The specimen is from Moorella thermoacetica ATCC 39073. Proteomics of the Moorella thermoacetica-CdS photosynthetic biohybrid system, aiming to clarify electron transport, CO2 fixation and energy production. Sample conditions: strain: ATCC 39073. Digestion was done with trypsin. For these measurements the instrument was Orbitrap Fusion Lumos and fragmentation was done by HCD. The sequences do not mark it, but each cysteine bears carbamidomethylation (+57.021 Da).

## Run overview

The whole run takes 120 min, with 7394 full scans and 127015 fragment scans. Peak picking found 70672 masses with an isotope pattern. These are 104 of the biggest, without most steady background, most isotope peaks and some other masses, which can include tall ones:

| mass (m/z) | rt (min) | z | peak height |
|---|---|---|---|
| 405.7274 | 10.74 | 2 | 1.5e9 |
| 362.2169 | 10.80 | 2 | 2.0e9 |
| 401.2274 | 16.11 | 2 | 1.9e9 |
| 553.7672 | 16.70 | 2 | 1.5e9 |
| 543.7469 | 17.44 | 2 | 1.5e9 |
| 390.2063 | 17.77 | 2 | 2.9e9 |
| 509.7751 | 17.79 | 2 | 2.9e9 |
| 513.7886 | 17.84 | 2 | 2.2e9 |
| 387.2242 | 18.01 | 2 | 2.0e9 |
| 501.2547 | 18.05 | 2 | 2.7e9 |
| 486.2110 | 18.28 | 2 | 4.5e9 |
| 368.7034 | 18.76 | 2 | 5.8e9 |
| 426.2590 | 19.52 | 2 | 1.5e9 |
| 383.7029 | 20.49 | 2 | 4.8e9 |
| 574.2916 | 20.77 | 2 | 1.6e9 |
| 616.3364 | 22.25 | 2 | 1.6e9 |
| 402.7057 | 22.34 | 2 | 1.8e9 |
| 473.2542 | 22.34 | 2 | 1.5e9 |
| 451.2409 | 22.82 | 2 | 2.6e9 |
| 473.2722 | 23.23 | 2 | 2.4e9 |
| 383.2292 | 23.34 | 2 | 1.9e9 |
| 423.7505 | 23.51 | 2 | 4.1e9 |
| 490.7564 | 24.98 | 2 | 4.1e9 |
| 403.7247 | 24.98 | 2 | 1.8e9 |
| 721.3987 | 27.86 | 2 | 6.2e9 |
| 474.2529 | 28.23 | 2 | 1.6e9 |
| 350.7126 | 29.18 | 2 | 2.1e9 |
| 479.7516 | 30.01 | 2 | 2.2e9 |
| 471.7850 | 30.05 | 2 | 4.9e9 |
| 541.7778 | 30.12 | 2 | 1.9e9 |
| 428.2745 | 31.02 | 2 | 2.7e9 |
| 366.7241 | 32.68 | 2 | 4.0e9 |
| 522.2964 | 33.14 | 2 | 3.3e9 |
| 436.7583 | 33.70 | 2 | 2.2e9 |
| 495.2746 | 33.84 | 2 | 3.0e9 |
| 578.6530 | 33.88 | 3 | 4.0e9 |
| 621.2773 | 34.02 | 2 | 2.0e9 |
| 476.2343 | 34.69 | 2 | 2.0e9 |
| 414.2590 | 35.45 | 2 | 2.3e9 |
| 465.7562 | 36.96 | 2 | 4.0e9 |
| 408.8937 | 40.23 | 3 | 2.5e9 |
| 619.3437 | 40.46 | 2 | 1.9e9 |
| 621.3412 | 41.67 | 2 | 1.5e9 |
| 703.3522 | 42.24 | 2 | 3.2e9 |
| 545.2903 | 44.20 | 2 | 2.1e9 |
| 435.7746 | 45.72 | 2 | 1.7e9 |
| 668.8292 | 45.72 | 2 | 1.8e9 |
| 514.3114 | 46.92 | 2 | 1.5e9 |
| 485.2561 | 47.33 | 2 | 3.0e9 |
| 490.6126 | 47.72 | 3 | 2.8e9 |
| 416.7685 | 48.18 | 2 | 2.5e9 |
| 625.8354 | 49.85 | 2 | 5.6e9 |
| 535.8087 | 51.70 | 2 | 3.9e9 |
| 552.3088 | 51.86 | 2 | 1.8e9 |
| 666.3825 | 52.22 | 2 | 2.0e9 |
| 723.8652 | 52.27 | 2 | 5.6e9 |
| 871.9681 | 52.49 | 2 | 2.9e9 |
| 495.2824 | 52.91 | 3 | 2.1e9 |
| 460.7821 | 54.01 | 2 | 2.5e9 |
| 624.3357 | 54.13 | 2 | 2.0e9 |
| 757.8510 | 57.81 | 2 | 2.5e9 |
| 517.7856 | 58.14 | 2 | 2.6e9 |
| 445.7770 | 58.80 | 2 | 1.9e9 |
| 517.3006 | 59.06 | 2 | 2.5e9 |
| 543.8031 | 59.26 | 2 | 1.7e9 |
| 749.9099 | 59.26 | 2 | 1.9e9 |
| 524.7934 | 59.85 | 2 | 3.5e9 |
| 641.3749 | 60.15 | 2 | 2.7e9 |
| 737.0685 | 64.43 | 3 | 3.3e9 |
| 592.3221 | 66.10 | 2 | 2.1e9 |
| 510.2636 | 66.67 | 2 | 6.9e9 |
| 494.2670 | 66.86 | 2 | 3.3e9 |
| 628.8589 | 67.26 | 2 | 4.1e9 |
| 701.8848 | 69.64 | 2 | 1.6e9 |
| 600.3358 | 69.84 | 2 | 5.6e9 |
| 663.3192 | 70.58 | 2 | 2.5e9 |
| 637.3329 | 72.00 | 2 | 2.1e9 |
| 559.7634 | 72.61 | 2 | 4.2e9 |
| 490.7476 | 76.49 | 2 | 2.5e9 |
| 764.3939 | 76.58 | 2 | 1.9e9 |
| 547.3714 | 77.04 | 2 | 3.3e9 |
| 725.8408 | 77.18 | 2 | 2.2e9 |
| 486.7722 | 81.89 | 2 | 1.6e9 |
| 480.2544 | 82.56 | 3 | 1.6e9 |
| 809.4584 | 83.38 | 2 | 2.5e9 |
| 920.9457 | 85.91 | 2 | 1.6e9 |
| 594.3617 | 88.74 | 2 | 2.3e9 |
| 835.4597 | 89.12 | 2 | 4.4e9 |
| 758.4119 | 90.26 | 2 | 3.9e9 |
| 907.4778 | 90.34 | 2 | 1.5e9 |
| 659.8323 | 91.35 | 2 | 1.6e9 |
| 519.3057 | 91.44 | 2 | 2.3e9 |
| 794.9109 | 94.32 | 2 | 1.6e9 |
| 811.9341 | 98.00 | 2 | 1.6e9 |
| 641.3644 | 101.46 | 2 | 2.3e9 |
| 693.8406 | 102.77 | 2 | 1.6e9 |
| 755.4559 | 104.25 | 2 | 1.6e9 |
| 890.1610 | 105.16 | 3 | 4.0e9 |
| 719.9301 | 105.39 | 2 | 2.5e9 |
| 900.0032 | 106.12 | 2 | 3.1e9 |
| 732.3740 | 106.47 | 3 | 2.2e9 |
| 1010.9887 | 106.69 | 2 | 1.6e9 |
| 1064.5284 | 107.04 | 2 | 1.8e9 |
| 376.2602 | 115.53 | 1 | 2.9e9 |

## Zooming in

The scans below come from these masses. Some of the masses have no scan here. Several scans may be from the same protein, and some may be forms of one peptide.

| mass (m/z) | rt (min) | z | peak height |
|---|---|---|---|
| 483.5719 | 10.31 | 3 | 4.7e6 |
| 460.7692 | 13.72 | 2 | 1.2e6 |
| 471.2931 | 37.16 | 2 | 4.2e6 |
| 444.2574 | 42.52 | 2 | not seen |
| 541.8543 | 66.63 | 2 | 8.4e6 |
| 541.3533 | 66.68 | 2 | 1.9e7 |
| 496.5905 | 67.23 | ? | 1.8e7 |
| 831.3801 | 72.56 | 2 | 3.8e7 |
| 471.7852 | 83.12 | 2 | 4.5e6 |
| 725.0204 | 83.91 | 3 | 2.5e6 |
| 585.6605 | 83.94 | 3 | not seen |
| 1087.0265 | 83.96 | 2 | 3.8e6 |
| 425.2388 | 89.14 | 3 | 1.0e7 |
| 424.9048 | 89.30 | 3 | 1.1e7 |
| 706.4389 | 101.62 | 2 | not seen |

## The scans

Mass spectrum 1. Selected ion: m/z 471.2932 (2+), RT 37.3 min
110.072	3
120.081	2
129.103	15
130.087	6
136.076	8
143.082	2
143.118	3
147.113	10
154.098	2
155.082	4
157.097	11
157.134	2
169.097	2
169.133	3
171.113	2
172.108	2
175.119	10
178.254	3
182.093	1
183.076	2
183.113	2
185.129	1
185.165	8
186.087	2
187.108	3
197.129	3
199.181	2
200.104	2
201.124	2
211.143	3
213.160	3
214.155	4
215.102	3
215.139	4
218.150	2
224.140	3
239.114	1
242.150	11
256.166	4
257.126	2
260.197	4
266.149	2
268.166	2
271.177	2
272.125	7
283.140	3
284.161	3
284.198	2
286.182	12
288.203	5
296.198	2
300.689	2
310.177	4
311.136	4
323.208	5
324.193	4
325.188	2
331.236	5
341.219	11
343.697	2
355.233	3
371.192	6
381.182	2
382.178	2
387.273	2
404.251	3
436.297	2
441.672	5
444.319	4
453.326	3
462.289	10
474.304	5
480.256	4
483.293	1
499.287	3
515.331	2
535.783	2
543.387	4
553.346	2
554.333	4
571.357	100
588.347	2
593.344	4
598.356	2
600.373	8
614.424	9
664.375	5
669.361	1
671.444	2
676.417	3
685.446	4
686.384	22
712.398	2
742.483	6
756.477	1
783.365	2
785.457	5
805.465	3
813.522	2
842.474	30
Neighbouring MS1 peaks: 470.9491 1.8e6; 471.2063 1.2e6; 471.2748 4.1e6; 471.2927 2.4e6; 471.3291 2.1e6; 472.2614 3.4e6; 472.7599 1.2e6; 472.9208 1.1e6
Ranked matches: {"QAGAAVLALK": "very high"}
Source protein: 1-acyl-sn-glycerol-3-phosphate acyltransferase (Moth_1330, Q2RIU6)
Fragment assignments:
mz,ion
147.113,y1 +K
260.197,y2 +L
331.236,y3 +A
444.319,y4 +L
543.387,y5 +V
614.424,y6 +A
742.483,y8 +GA
813.522,y9 +A
200.104,b2 +QA
257.126,b3 +G
129.103,y1-H2O
130.087,y1-NH3
182.093,b2-H2O
183.076,b2-NH3
239.114,b3-H2O
311.136,b4-NH3
480.256,b6-H2O
593.344,b7-H2O
664.375,b8-H2O
172.108,a2
462.289,parent-H2O++

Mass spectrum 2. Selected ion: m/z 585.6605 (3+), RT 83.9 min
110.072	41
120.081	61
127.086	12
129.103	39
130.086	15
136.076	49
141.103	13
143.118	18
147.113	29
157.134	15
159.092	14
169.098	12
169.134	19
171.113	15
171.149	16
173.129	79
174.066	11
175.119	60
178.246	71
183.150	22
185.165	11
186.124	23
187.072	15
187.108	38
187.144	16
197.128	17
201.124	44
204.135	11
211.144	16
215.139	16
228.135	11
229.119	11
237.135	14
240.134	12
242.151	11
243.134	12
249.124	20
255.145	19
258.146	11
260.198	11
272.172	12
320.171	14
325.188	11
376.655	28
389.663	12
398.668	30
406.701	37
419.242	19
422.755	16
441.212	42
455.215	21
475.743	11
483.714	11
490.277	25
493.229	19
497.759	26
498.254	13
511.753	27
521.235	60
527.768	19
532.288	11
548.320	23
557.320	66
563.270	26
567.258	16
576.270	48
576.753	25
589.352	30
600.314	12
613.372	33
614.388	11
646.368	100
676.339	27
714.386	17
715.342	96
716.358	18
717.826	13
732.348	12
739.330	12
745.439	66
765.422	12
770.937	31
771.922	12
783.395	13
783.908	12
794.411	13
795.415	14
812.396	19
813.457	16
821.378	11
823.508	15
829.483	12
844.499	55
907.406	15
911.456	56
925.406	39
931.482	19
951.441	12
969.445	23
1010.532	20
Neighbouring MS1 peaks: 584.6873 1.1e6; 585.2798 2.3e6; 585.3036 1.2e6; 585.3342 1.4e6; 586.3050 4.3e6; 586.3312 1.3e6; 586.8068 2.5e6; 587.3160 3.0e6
Ranked matches: {"HVSYLDPVVVGVAFPR": "very high"}
Source protein: 1-acyl-sn-glycerol-3-phosphate acyltransferase (Moth_1330, Q2RIU6)
Fragment assignments:
mz,ion
175.119,y1 +R
272.172,y2 +P
419.242,y3 +F
490.277,y4 +A
589.352,y5 +V
646.368,y6 +G
745.439,y7 +V
844.499,y8 +V
422.755,y8++
237.135,b2 +HV
600.314,b5 +SYL
715.342,b6 +D
812.396,b7 +P
406.701,b7++
911.456,b8 +V
1010.532,b9 +V
255.145,y2-NH3
228.135,GVA internal
110.072,H immonium
120.081,F immonium
136.076,Y immonium

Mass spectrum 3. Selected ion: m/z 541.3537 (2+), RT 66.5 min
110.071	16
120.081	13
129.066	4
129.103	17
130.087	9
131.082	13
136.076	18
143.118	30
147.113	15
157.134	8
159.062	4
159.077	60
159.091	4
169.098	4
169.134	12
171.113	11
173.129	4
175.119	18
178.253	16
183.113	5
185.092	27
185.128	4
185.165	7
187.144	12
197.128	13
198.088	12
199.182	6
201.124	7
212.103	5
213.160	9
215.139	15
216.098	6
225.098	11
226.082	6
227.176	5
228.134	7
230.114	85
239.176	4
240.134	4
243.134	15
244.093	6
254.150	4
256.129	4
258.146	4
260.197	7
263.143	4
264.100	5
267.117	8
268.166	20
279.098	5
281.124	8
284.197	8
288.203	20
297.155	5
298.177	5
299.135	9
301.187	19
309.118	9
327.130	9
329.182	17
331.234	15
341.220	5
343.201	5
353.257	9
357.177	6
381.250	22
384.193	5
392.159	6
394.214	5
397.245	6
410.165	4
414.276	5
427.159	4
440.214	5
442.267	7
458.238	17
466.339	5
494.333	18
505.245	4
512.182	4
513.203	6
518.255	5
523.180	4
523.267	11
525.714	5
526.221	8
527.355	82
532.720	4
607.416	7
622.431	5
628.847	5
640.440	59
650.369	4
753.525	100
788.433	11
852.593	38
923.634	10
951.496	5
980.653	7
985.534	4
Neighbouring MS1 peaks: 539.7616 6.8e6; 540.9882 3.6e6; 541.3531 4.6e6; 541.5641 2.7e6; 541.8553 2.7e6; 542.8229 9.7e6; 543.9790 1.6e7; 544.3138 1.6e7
Ranked matches: {"TGAVLLPVAIK": "very high"}
Source protein: 1-acyl-sn-glycerol-3-phosphate acyltransferase (Moth_1330, Q2RIU6)
Fragment assignments:
mz,ion
147.113,y1 +K
260.197,y2 +I
331.234,y3 +A
527.355,y5 +PV
640.440,y6 +L
753.525,y7 +L
852.593,y8 +V
923.634,y9 +A
980.653,y10 +G
159.077,b2 +TG
230.114,b3 +A
329.182,b4 +V
442.267,b5 +L
129.103,y1-H2O
130.087,y1-NH3
212.103,b3-H2O
131.082,a2
301.187,a4
129.066,GA internal
143.118,AV-CO internal
157.134,AI-CO internal
169.134,PV-CO internal
171.113,AV internal
185.128,AI internal
185.165,VL-CO internal
197.128,PV internal
199.182,LL-CO internal
213.160,VL internal
227.176,LL internal
228.134,GAV internal
268.166,PVA internal
284.197,AVL internal
341.220,GAVL internal
381.250,LPVA internal

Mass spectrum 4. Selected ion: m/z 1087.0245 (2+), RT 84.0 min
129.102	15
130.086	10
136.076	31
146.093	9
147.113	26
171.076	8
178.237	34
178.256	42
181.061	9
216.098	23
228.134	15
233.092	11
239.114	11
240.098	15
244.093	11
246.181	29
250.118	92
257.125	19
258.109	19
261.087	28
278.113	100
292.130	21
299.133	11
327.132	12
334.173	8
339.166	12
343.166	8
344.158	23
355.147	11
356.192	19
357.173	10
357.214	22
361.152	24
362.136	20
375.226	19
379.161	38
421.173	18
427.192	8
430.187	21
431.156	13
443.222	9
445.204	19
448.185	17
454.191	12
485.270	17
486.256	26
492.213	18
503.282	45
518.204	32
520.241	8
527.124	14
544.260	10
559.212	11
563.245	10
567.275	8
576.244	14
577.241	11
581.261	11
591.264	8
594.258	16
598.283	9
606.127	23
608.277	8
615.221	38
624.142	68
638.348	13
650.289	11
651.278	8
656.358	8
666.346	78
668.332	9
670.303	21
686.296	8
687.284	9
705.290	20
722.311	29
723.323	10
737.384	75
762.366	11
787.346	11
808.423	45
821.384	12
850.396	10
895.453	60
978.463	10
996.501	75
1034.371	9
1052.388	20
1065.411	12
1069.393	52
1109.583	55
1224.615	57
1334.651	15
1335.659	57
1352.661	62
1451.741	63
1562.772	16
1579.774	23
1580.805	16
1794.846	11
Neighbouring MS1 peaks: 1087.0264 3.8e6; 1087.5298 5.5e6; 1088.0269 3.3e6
Ranked matches: {"NYTSQQVQDLTSAAYQEVK": "very high"}
Source protein: 1-acyl-sn-glycerol-3-phosphate acyltransferase (Moth_1330, Q2RIU6)
Fragment assignments:
mz,ion
147.113,y1 +K
246.181,y2 +V
375.226,y3 +E
503.282,y4 +Q
666.346,y5 +Y
737.384,y6 +A
808.423,y7 +A
895.453,y8 +S
996.501,y9 +T
1109.583,y10 +L
1224.615,y11 +D
1352.661,y12 +Q
1451.741,y13 +V
278.113,b2 +NY
379.161,b3 +T
594.258,b5 +SQ
722.311,b6 +Q
821.384,b7 +V
129.102,y1-H2O
130.086,y1-NH3
357.214,y3-H2O
485.270,y4-H2O
486.256,y4-NH3
1334.651,y12-H2O
1335.659,y12-NH3
668.332,y12-NH3++
1562.772,y14-NH3
261.087,b2-NH3
361.152,b3-H2O
362.136,b3-NH3
448.185,b4-H2O
576.244,b5-H2O
705.290,b6-NH3
250.118,a2
216.098,SQ internal
228.134,QV internal
240.098,QE-H2O internal
244.093,QD internal
257.125,QQ internal
258.109,QE internal
292.130,YQ internal
344.158,SQQ internal
356.192,QQV internal
421.173,YQE internal
443.222,SQQV internal
445.204,TSQQ internal
492.213,AYQE internal
520.241,YQEV internal
136.076,Y immonium

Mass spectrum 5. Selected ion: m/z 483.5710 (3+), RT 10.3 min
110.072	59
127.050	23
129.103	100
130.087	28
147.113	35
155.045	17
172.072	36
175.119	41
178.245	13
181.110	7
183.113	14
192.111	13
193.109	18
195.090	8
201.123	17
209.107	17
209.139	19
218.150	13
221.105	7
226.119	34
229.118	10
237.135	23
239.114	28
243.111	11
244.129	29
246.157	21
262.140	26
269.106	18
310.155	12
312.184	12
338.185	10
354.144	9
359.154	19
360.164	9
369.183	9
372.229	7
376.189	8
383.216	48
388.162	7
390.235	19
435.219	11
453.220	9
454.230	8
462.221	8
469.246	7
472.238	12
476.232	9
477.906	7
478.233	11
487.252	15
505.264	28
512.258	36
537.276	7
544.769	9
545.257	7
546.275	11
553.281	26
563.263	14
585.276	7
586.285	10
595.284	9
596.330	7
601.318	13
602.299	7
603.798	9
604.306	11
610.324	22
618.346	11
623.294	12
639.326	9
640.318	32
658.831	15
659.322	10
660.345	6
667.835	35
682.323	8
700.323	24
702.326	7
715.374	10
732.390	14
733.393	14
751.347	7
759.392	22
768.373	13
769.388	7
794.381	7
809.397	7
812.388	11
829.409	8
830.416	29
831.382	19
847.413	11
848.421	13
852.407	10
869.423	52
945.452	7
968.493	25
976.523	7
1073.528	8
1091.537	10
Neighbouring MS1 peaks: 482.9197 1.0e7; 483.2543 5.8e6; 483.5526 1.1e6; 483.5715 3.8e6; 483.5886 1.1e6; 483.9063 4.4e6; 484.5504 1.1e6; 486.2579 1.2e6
Ranked matches: {"GNATHVTQQEHAR": "very high"}
Source protein: Transposase IS3/IS911 (Moth_0294, Q2RLG6)
Fragment assignments:
mz,ion
175.119,y1 +R
246.157,y2 +A
383.216,y3 +H
192.111,y3++
512.258,y4 +E
640.318,y5 +Q
768.373,y6 +Q
869.423,y7 +T
435.219,y7++
968.493,y8 +V
553.281,y9++ +H
603.798,y10++ +T
639.326,y11++ +A
172.072,b2 +GN
243.111,b3 +A
809.397,b8
623.294,y5-NH3
751.347,y6-NH3
852.407,y7-NH3
476.232,y8-NH3++
544.769,y9-NH3++
595.284,y10-NH3++
155.045,b2-NH3
563.263,b6-NH3
338.185,THV internal
110.072,H immonium

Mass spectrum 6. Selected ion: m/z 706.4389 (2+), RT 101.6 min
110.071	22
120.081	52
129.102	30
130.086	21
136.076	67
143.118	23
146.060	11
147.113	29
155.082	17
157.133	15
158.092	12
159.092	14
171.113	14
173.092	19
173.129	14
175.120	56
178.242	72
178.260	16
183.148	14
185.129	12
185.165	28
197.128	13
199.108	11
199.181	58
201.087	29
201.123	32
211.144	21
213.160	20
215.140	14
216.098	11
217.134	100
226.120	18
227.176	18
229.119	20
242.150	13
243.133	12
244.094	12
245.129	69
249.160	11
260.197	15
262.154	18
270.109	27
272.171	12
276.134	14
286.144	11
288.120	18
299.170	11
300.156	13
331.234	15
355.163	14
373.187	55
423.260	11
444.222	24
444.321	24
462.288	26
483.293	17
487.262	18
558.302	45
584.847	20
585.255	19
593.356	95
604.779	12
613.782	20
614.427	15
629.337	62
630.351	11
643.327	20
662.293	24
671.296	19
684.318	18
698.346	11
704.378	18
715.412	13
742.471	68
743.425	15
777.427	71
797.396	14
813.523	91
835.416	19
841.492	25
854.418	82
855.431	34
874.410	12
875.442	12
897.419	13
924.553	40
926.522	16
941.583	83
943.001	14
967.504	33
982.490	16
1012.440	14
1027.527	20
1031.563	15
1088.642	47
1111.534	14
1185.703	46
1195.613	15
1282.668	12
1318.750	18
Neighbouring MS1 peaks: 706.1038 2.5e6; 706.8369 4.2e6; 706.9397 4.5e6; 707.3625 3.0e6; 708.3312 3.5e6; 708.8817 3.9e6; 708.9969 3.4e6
Against scan 1, this peptide measures about 470.29 Da heavier. Shared peaks include scan 1's y1, y2, y3, y4, y6 and y9.
Ranked matches: {"LLPFQAGAAVLALK": "very high"}
Source protein: 1-acyl-sn-glycerol-3-phosphate acyltransferase (Moth_1330, Q2RIU6)
Fragment assignments:
mz,ion
147.113,y1 +K
260.197,y2 +L
331.234,y3 +A
444.321,y4 +L
614.427,y6 +AV
813.523,y9 +AGA
941.583,y10 +Q
1088.642,y11 +F
1185.703,y12 +P
593.356,y12++
227.176,b2 +LL
129.102,y1-H2O
130.086,y1-NH3
924.553,y10-NH3
584.847,y12-NH3++
199.181,a2
242.150,AAV internal
299.170,GAAV internal
373.187,PFQ internal
444.222,PFQA internal
120.081,F immonium

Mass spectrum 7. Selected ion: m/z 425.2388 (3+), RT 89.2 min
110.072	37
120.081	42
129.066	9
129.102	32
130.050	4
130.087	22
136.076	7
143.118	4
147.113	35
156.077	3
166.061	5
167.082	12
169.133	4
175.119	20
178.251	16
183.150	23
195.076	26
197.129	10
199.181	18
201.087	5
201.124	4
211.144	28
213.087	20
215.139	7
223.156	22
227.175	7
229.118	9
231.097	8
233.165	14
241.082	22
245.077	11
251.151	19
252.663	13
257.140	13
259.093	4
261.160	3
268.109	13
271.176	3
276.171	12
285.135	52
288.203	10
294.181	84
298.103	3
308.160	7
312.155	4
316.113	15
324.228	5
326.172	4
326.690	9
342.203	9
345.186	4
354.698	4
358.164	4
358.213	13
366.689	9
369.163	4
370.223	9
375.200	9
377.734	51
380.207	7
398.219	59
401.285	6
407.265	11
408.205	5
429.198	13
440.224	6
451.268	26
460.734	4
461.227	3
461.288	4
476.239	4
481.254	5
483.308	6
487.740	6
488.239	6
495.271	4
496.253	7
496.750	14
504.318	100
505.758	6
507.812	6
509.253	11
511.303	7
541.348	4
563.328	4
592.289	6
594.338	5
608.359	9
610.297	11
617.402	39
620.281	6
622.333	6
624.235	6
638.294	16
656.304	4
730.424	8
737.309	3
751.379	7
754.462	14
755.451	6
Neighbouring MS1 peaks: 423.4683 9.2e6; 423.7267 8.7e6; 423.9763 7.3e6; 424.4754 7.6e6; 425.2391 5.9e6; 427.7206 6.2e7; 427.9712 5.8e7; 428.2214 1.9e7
Ranked matches: {"EELFHIPIFK selected as M+1": "moderate", "EELFHIPLFK selected as M+1": "very low"}
Source protein: 1-acyl-sn-glycerol-3-phosphate acyltransferase (Moth_1330, Q2RIU6)
Fragment assignments (first sequence):
mz,ion
147.113,y1 +K
294.181,y2 +F
407.265,y3 +I
504.318,y4 +P
252.663,y4++
617.402,y5 +I
754.462,y6 +H
377.734,y6++
451.268,y7++ +F
507.812,y8++ +L
259.093,b2 +EE
656.304,b5 +LFH
129.102,y1-H2O
130.087,y1-NH3
276.171,y2-H2O
563.328,y9-H2O++
241.082,b2-H2O
638.294,b5-H2O
751.379,b6-H2O
231.097,a2
183.150,IP-CO internal
211.144,IP internal
223.156,HI-CO internal
233.165,LF-CO internal
251.151,HI internal
257.140,FH-CO internal
261.160,LF internal
285.135,FH internal
324.228,IPI internal
358.213,PIF internal
398.219,LFH internal
461.288,HIPI internal
495.271,FHIP internal
511.303,LFHI internal
110.072,H immonium
120.081,F immonium

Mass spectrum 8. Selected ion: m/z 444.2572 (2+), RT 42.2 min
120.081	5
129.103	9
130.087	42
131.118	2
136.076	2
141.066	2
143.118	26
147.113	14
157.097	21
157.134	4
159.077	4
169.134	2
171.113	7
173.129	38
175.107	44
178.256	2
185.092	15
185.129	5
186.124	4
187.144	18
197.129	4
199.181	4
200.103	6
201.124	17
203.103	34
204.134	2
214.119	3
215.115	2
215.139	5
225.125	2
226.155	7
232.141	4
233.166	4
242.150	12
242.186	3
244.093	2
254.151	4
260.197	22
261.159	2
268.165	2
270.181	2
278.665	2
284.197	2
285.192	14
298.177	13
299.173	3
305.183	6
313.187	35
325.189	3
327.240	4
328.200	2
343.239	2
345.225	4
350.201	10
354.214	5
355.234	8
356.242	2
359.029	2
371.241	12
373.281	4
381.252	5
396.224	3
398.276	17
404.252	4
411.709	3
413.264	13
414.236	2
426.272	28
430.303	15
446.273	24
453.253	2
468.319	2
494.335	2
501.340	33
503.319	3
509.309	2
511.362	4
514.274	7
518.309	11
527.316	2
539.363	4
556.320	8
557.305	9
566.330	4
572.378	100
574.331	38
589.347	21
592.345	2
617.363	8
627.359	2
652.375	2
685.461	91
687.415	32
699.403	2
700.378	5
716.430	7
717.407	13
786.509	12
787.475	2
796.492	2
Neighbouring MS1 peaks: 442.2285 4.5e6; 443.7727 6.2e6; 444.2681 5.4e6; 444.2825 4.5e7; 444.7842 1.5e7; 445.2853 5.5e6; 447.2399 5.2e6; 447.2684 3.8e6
Ranked matches: {"GLQAFPVR": "low"}
Source protein: 1-acyl-sn-glycerol-3-phosphate acyltransferase (Moth_1330, Q2RIU6), if the peptide is right
Fragment assignments:
mz,ion
371.241,y3 +PVR
518.309,y4 +F
589.347,y5 +A
717.407,y6 +Q
171.113,b2 +GL
299.173,b3 +Q
354.214,y3-NH3
700.378,y6-NH3
143.118,a2
120.081,F immonium
Likely co-fragmented peptide: TTIAAGLIK [z=2] - y1 147.113, b2 203.103, y2 260.197, y3 373.281, y4 430.303, y5 501.340, y6 572.378, y7 685.461, y8 786.509

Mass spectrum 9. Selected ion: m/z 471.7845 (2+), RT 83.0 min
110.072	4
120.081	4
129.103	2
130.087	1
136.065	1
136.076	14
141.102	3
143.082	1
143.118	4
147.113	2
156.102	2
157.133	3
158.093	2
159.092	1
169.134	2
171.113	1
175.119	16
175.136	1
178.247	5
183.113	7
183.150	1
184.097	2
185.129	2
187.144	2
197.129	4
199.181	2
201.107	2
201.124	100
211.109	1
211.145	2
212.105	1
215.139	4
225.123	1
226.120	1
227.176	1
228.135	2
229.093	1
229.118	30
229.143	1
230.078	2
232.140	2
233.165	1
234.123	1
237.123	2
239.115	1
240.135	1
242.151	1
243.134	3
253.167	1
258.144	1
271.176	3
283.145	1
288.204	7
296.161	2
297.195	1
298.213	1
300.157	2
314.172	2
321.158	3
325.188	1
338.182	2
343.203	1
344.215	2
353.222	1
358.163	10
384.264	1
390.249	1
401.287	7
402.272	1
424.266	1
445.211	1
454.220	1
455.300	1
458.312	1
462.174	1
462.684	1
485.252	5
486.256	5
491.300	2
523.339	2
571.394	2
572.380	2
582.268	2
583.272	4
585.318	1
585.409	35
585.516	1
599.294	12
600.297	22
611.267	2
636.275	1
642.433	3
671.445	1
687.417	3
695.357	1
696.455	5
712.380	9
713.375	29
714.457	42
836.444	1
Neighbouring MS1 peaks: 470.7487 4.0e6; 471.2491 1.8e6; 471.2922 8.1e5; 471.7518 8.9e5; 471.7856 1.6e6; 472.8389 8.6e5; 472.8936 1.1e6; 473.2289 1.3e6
Ranked matches: {"DLEIAILR": "moderate"}
Source protein: Transposase IS3/IS911 (Moth_0294, Q2RLG6), if the peptide is right
Fragment assignments:
mz,ion
175.119,y1 +R
288.204,y2 +L
401.287,y3 +I
585.409,y5 +IA
714.457,y6 +E
229.118,b2 +DL
358.163,b3 +E
158.093,y1-NH3
271.176,y2-NH3
384.264,y3-NH3
455.300,y4-NH3
211.109,b2-H2O
201.124,a2
157.133,IA-CO internal
185.129,IA internal
199.181,IL-CO internal
215.139,LE-CO internal
225.123,LE-H2O internal
227.176,IL internal
243.134,LE internal
296.161,EIA-H2O internal
298.213,IAI internal
314.172,EIA internal

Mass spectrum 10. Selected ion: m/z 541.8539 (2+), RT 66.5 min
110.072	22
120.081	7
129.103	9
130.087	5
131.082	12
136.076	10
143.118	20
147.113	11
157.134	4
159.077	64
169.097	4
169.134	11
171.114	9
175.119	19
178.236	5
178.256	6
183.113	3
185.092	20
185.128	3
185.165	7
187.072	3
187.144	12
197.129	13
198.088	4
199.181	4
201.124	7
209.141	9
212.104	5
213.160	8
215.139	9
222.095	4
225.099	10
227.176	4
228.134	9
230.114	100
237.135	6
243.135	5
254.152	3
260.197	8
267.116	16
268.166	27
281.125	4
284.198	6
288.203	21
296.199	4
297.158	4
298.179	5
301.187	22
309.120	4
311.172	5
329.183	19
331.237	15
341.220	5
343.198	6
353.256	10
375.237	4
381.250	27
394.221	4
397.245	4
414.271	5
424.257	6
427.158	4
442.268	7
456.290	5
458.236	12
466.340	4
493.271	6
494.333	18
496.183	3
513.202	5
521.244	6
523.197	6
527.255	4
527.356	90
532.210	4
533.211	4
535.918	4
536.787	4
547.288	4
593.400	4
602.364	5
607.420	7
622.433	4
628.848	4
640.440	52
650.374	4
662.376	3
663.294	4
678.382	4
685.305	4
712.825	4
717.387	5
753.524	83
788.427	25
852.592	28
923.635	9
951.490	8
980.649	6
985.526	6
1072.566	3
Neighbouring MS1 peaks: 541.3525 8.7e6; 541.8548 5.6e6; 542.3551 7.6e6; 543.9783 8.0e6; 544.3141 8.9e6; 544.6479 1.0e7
Ranked matches: {"TGAVLLPVAIK selected as M+1": "very high"}
Source protein: 1-acyl-sn-glycerol-3-phosphate acyltransferase (Moth_1330, Q2RIU6)
Fragment assignments:
mz,ion
147.113,y1 +K
260.197,y2 +I
331.237,y3 +A
527.356,y5 +PV
640.440,y6 +L
753.524,y7 +L
852.592,y8 +V
923.635,y9 +A
980.649,y10 +G
159.077,b2 +TG
230.114,b3 +A
329.183,b4 +V
442.268,b5 +L
129.103,y1-H2O
130.087,y1-NH3
212.104,b3-H2O
311.172,b4-H2O
424.257,b5-H2O
131.082,a2
301.187,a4
414.271,a5
143.118,AV-CO internal
157.134,AI-CO internal
169.134,PV-CO internal
171.114,AV internal
185.128,AI internal
185.165,VL-CO internal
197.129,PV internal
199.181,LL-CO internal
213.160,VL internal
227.176,LL internal
228.134,GAV internal
268.166,PVA internal
284.198,AVL internal
341.220,GAVL internal
381.250,LPVA internal

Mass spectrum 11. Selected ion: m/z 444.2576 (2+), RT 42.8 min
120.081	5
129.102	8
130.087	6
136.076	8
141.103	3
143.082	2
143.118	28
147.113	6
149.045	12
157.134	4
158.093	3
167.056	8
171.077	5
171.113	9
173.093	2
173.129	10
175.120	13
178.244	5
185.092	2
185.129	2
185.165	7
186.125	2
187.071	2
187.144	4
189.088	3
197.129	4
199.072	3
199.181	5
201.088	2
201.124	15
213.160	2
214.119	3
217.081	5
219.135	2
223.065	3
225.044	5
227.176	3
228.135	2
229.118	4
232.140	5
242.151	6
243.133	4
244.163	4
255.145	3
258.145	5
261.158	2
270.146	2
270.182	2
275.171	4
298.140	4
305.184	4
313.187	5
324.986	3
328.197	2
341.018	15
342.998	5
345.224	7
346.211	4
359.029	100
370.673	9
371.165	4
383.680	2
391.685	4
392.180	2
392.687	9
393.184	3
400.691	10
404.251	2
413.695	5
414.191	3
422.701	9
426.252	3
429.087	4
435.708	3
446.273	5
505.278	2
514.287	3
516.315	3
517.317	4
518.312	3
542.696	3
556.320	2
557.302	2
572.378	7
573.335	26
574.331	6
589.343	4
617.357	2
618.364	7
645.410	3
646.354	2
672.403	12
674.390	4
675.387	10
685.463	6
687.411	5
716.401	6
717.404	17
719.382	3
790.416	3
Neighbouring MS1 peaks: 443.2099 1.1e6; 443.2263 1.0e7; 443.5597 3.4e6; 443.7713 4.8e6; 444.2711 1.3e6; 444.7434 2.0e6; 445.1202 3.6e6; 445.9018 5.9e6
Ranked matches: {"GLQAFPVR": "very low"}
Source protein: 1-acyl-sn-glycerol-3-phosphate acyltransferase (Moth_1330, Q2RIU6), if the peptide is right
Fragment assignments:
mz,ion
175.120,y1 +R
518.312,y4 +FPV
589.343,y5 +A
717.404,y6 +Q
171.113,b2 +GL
158.093,y1-NH3
143.118,a2
120.081,F immonium

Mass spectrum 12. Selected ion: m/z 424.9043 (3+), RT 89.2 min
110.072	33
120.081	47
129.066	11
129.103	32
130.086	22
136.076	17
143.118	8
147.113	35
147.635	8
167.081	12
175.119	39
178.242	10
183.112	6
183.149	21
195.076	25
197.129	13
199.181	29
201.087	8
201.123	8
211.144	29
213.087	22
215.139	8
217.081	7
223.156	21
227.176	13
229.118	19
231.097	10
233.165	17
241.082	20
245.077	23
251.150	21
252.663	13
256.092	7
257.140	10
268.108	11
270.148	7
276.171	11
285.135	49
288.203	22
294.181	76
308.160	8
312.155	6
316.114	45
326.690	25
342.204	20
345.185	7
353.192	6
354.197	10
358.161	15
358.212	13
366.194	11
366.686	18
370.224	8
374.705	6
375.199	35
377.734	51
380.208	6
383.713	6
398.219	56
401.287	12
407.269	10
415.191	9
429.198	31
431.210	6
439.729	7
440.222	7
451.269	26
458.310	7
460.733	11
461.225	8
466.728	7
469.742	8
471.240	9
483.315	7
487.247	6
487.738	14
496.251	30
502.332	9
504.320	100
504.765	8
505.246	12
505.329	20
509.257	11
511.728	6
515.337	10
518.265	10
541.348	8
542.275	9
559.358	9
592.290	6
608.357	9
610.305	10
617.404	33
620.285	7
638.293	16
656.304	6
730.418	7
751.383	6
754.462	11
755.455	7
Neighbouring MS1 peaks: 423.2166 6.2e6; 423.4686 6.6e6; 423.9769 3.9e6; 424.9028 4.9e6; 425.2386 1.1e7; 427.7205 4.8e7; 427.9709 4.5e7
Ranked matches: {"EELFHIPIFK": "moderate", "EELFHIPLFK": "very low"}
Source protein: 1-acyl-sn-glycerol-3-phosphate acyltransferase (Moth_1330, Q2RIU6)
Fragment assignments (first sequence):
mz,ion
147.113,y1 +K
294.181,y2 +F
407.269,y3 +I
504.320,y4 +P
252.663,y4++
617.404,y5 +I
754.462,y6 +H
377.734,y6++
451.269,y7++ +F
656.304,b5
129.103,y1-H2O
130.086,y1-NH3
276.171,y2-H2O
241.082,b2-H2O
638.293,b5-H2O
751.383,b6-H2O
231.097,a2
358.212,PIF internal
398.219,LFH internal
110.072,H immonium
120.081,F immonium

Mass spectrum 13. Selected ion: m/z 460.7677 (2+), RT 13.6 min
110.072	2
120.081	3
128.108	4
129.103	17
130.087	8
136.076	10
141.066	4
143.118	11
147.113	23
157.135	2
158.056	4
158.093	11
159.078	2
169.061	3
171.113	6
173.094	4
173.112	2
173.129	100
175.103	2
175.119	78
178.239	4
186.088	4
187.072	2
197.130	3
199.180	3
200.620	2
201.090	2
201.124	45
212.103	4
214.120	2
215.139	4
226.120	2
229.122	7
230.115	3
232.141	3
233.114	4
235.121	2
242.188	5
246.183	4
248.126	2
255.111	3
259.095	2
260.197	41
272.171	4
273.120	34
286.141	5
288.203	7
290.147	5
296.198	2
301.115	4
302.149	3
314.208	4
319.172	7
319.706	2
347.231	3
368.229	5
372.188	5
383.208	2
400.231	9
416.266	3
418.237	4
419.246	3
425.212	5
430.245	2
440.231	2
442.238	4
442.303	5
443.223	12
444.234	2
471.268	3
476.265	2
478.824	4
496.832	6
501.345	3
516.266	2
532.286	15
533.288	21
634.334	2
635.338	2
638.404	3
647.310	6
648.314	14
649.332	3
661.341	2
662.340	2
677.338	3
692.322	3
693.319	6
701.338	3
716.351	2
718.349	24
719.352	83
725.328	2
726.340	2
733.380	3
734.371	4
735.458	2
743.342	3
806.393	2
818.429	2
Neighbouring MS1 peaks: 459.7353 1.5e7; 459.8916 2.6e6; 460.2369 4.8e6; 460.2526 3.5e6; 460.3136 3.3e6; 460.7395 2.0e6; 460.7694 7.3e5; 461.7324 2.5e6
Ranked matches: {"ANPHLQIK": "very high"}
Source protein: Transposase IS3/IS911 (Moth_0294, Q2RLG6)
Fragment assignments:
mz,ion
147.113,y1 +K
260.197,y2 +I
501.345,y4 +LQ
638.404,y5 +H
319.706,y5++
735.458,y6 +P
368.229,y6++
186.088,b2 +AN
533.288,b5 +PHL
661.341,b6 +Q
129.103,y1-H2O
130.087,y1-NH3
242.188,y2-H2O
169.061,b2-NH3
516.266,b5-NH3
158.093,a2
110.072,H immonium
Likely co-fragmented peptide: TVADNVSGR [z=2] - y1 175.119, b2 201.124, y2 232.141, y3 319.172, y5 532.286, y6 647.310, y7 718.349

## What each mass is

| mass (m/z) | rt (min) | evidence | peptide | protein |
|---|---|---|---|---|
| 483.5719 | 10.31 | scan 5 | GNATHVTQQEHAR | Transposase IS3/IS911 (Q2RLG6) |
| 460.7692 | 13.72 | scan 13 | ANPHLQIK | Transposase IS3/IS911 (Q2RLG6) |
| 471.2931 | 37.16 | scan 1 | QAGAAVLALK | 1-acyl-sn-glycerol-3-phosphate acyltransferase (Q2RIU6) |
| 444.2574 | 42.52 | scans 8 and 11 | GLQAFPVR (uncertain) | 1-acyl-sn-glycerol-3-phosphate acyltransferase (Q2RIU6), if the peptide is right |
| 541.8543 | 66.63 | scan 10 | TGAVLLPVAIK selected as M+1 | 1-acyl-sn-glycerol-3-phosphate acyltransferase (Q2RIU6) |
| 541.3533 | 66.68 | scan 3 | TGAVLLPVAIK | 1-acyl-sn-glycerol-3-phosphate acyltransferase (Q2RIU6) |
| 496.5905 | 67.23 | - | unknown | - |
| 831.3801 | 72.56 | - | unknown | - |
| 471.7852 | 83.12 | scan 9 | DLEIAILR (uncertain) | Transposase IS3/IS911 (Q2RLG6), if the peptide is right |
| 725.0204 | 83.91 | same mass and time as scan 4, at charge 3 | NYTSQQVQDLTSAAYQEVK | 1-acyl-sn-glycerol-3-phosphate acyltransferase (Q2RIU6) |
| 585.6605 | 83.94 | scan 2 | HVSYLDPVVVGVAFPR | 1-acyl-sn-glycerol-3-phosphate acyltransferase (Q2RIU6) |
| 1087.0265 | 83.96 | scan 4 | NYTSQQVQDLTSAAYQEVK | 1-acyl-sn-glycerol-3-phosphate acyltransferase (Q2RIU6) |
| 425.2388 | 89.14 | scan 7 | EELFHIPIFK selected as M+1 (I or L uncertain) | 1-acyl-sn-glycerol-3-phosphate acyltransferase (Q2RIU6) |
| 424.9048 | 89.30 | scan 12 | EELFHIPIFK (I or L uncertain) | 1-acyl-sn-glycerol-3-phosphate acyltransferase (Q2RIU6) |
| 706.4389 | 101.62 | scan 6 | LLPFQAGAAVLALK | 1-acyl-sn-glycerol-3-phosphate acyltransferase (Q2RIU6) |

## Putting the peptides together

- Scans 1, 2, 3, 4, 6, 7, 10 and 12: 6 peptides of 1-acyl-sn-glycerol-3-phosphate acyltransferase (Moth_1330, Q2RIU6). These scans cover residues 40-55, 63-72, 120-144 and 171-189 of its 193 residues. Scans 8 and 11 may belong here too.
- Scans 5 and 13: 2 peptides of Transposase IS3/IS911 (Moth_0294, Q2RLG6). These scans cover residues 58-70 and 106-113 of its 113 residues. Scan 9 may belong here too.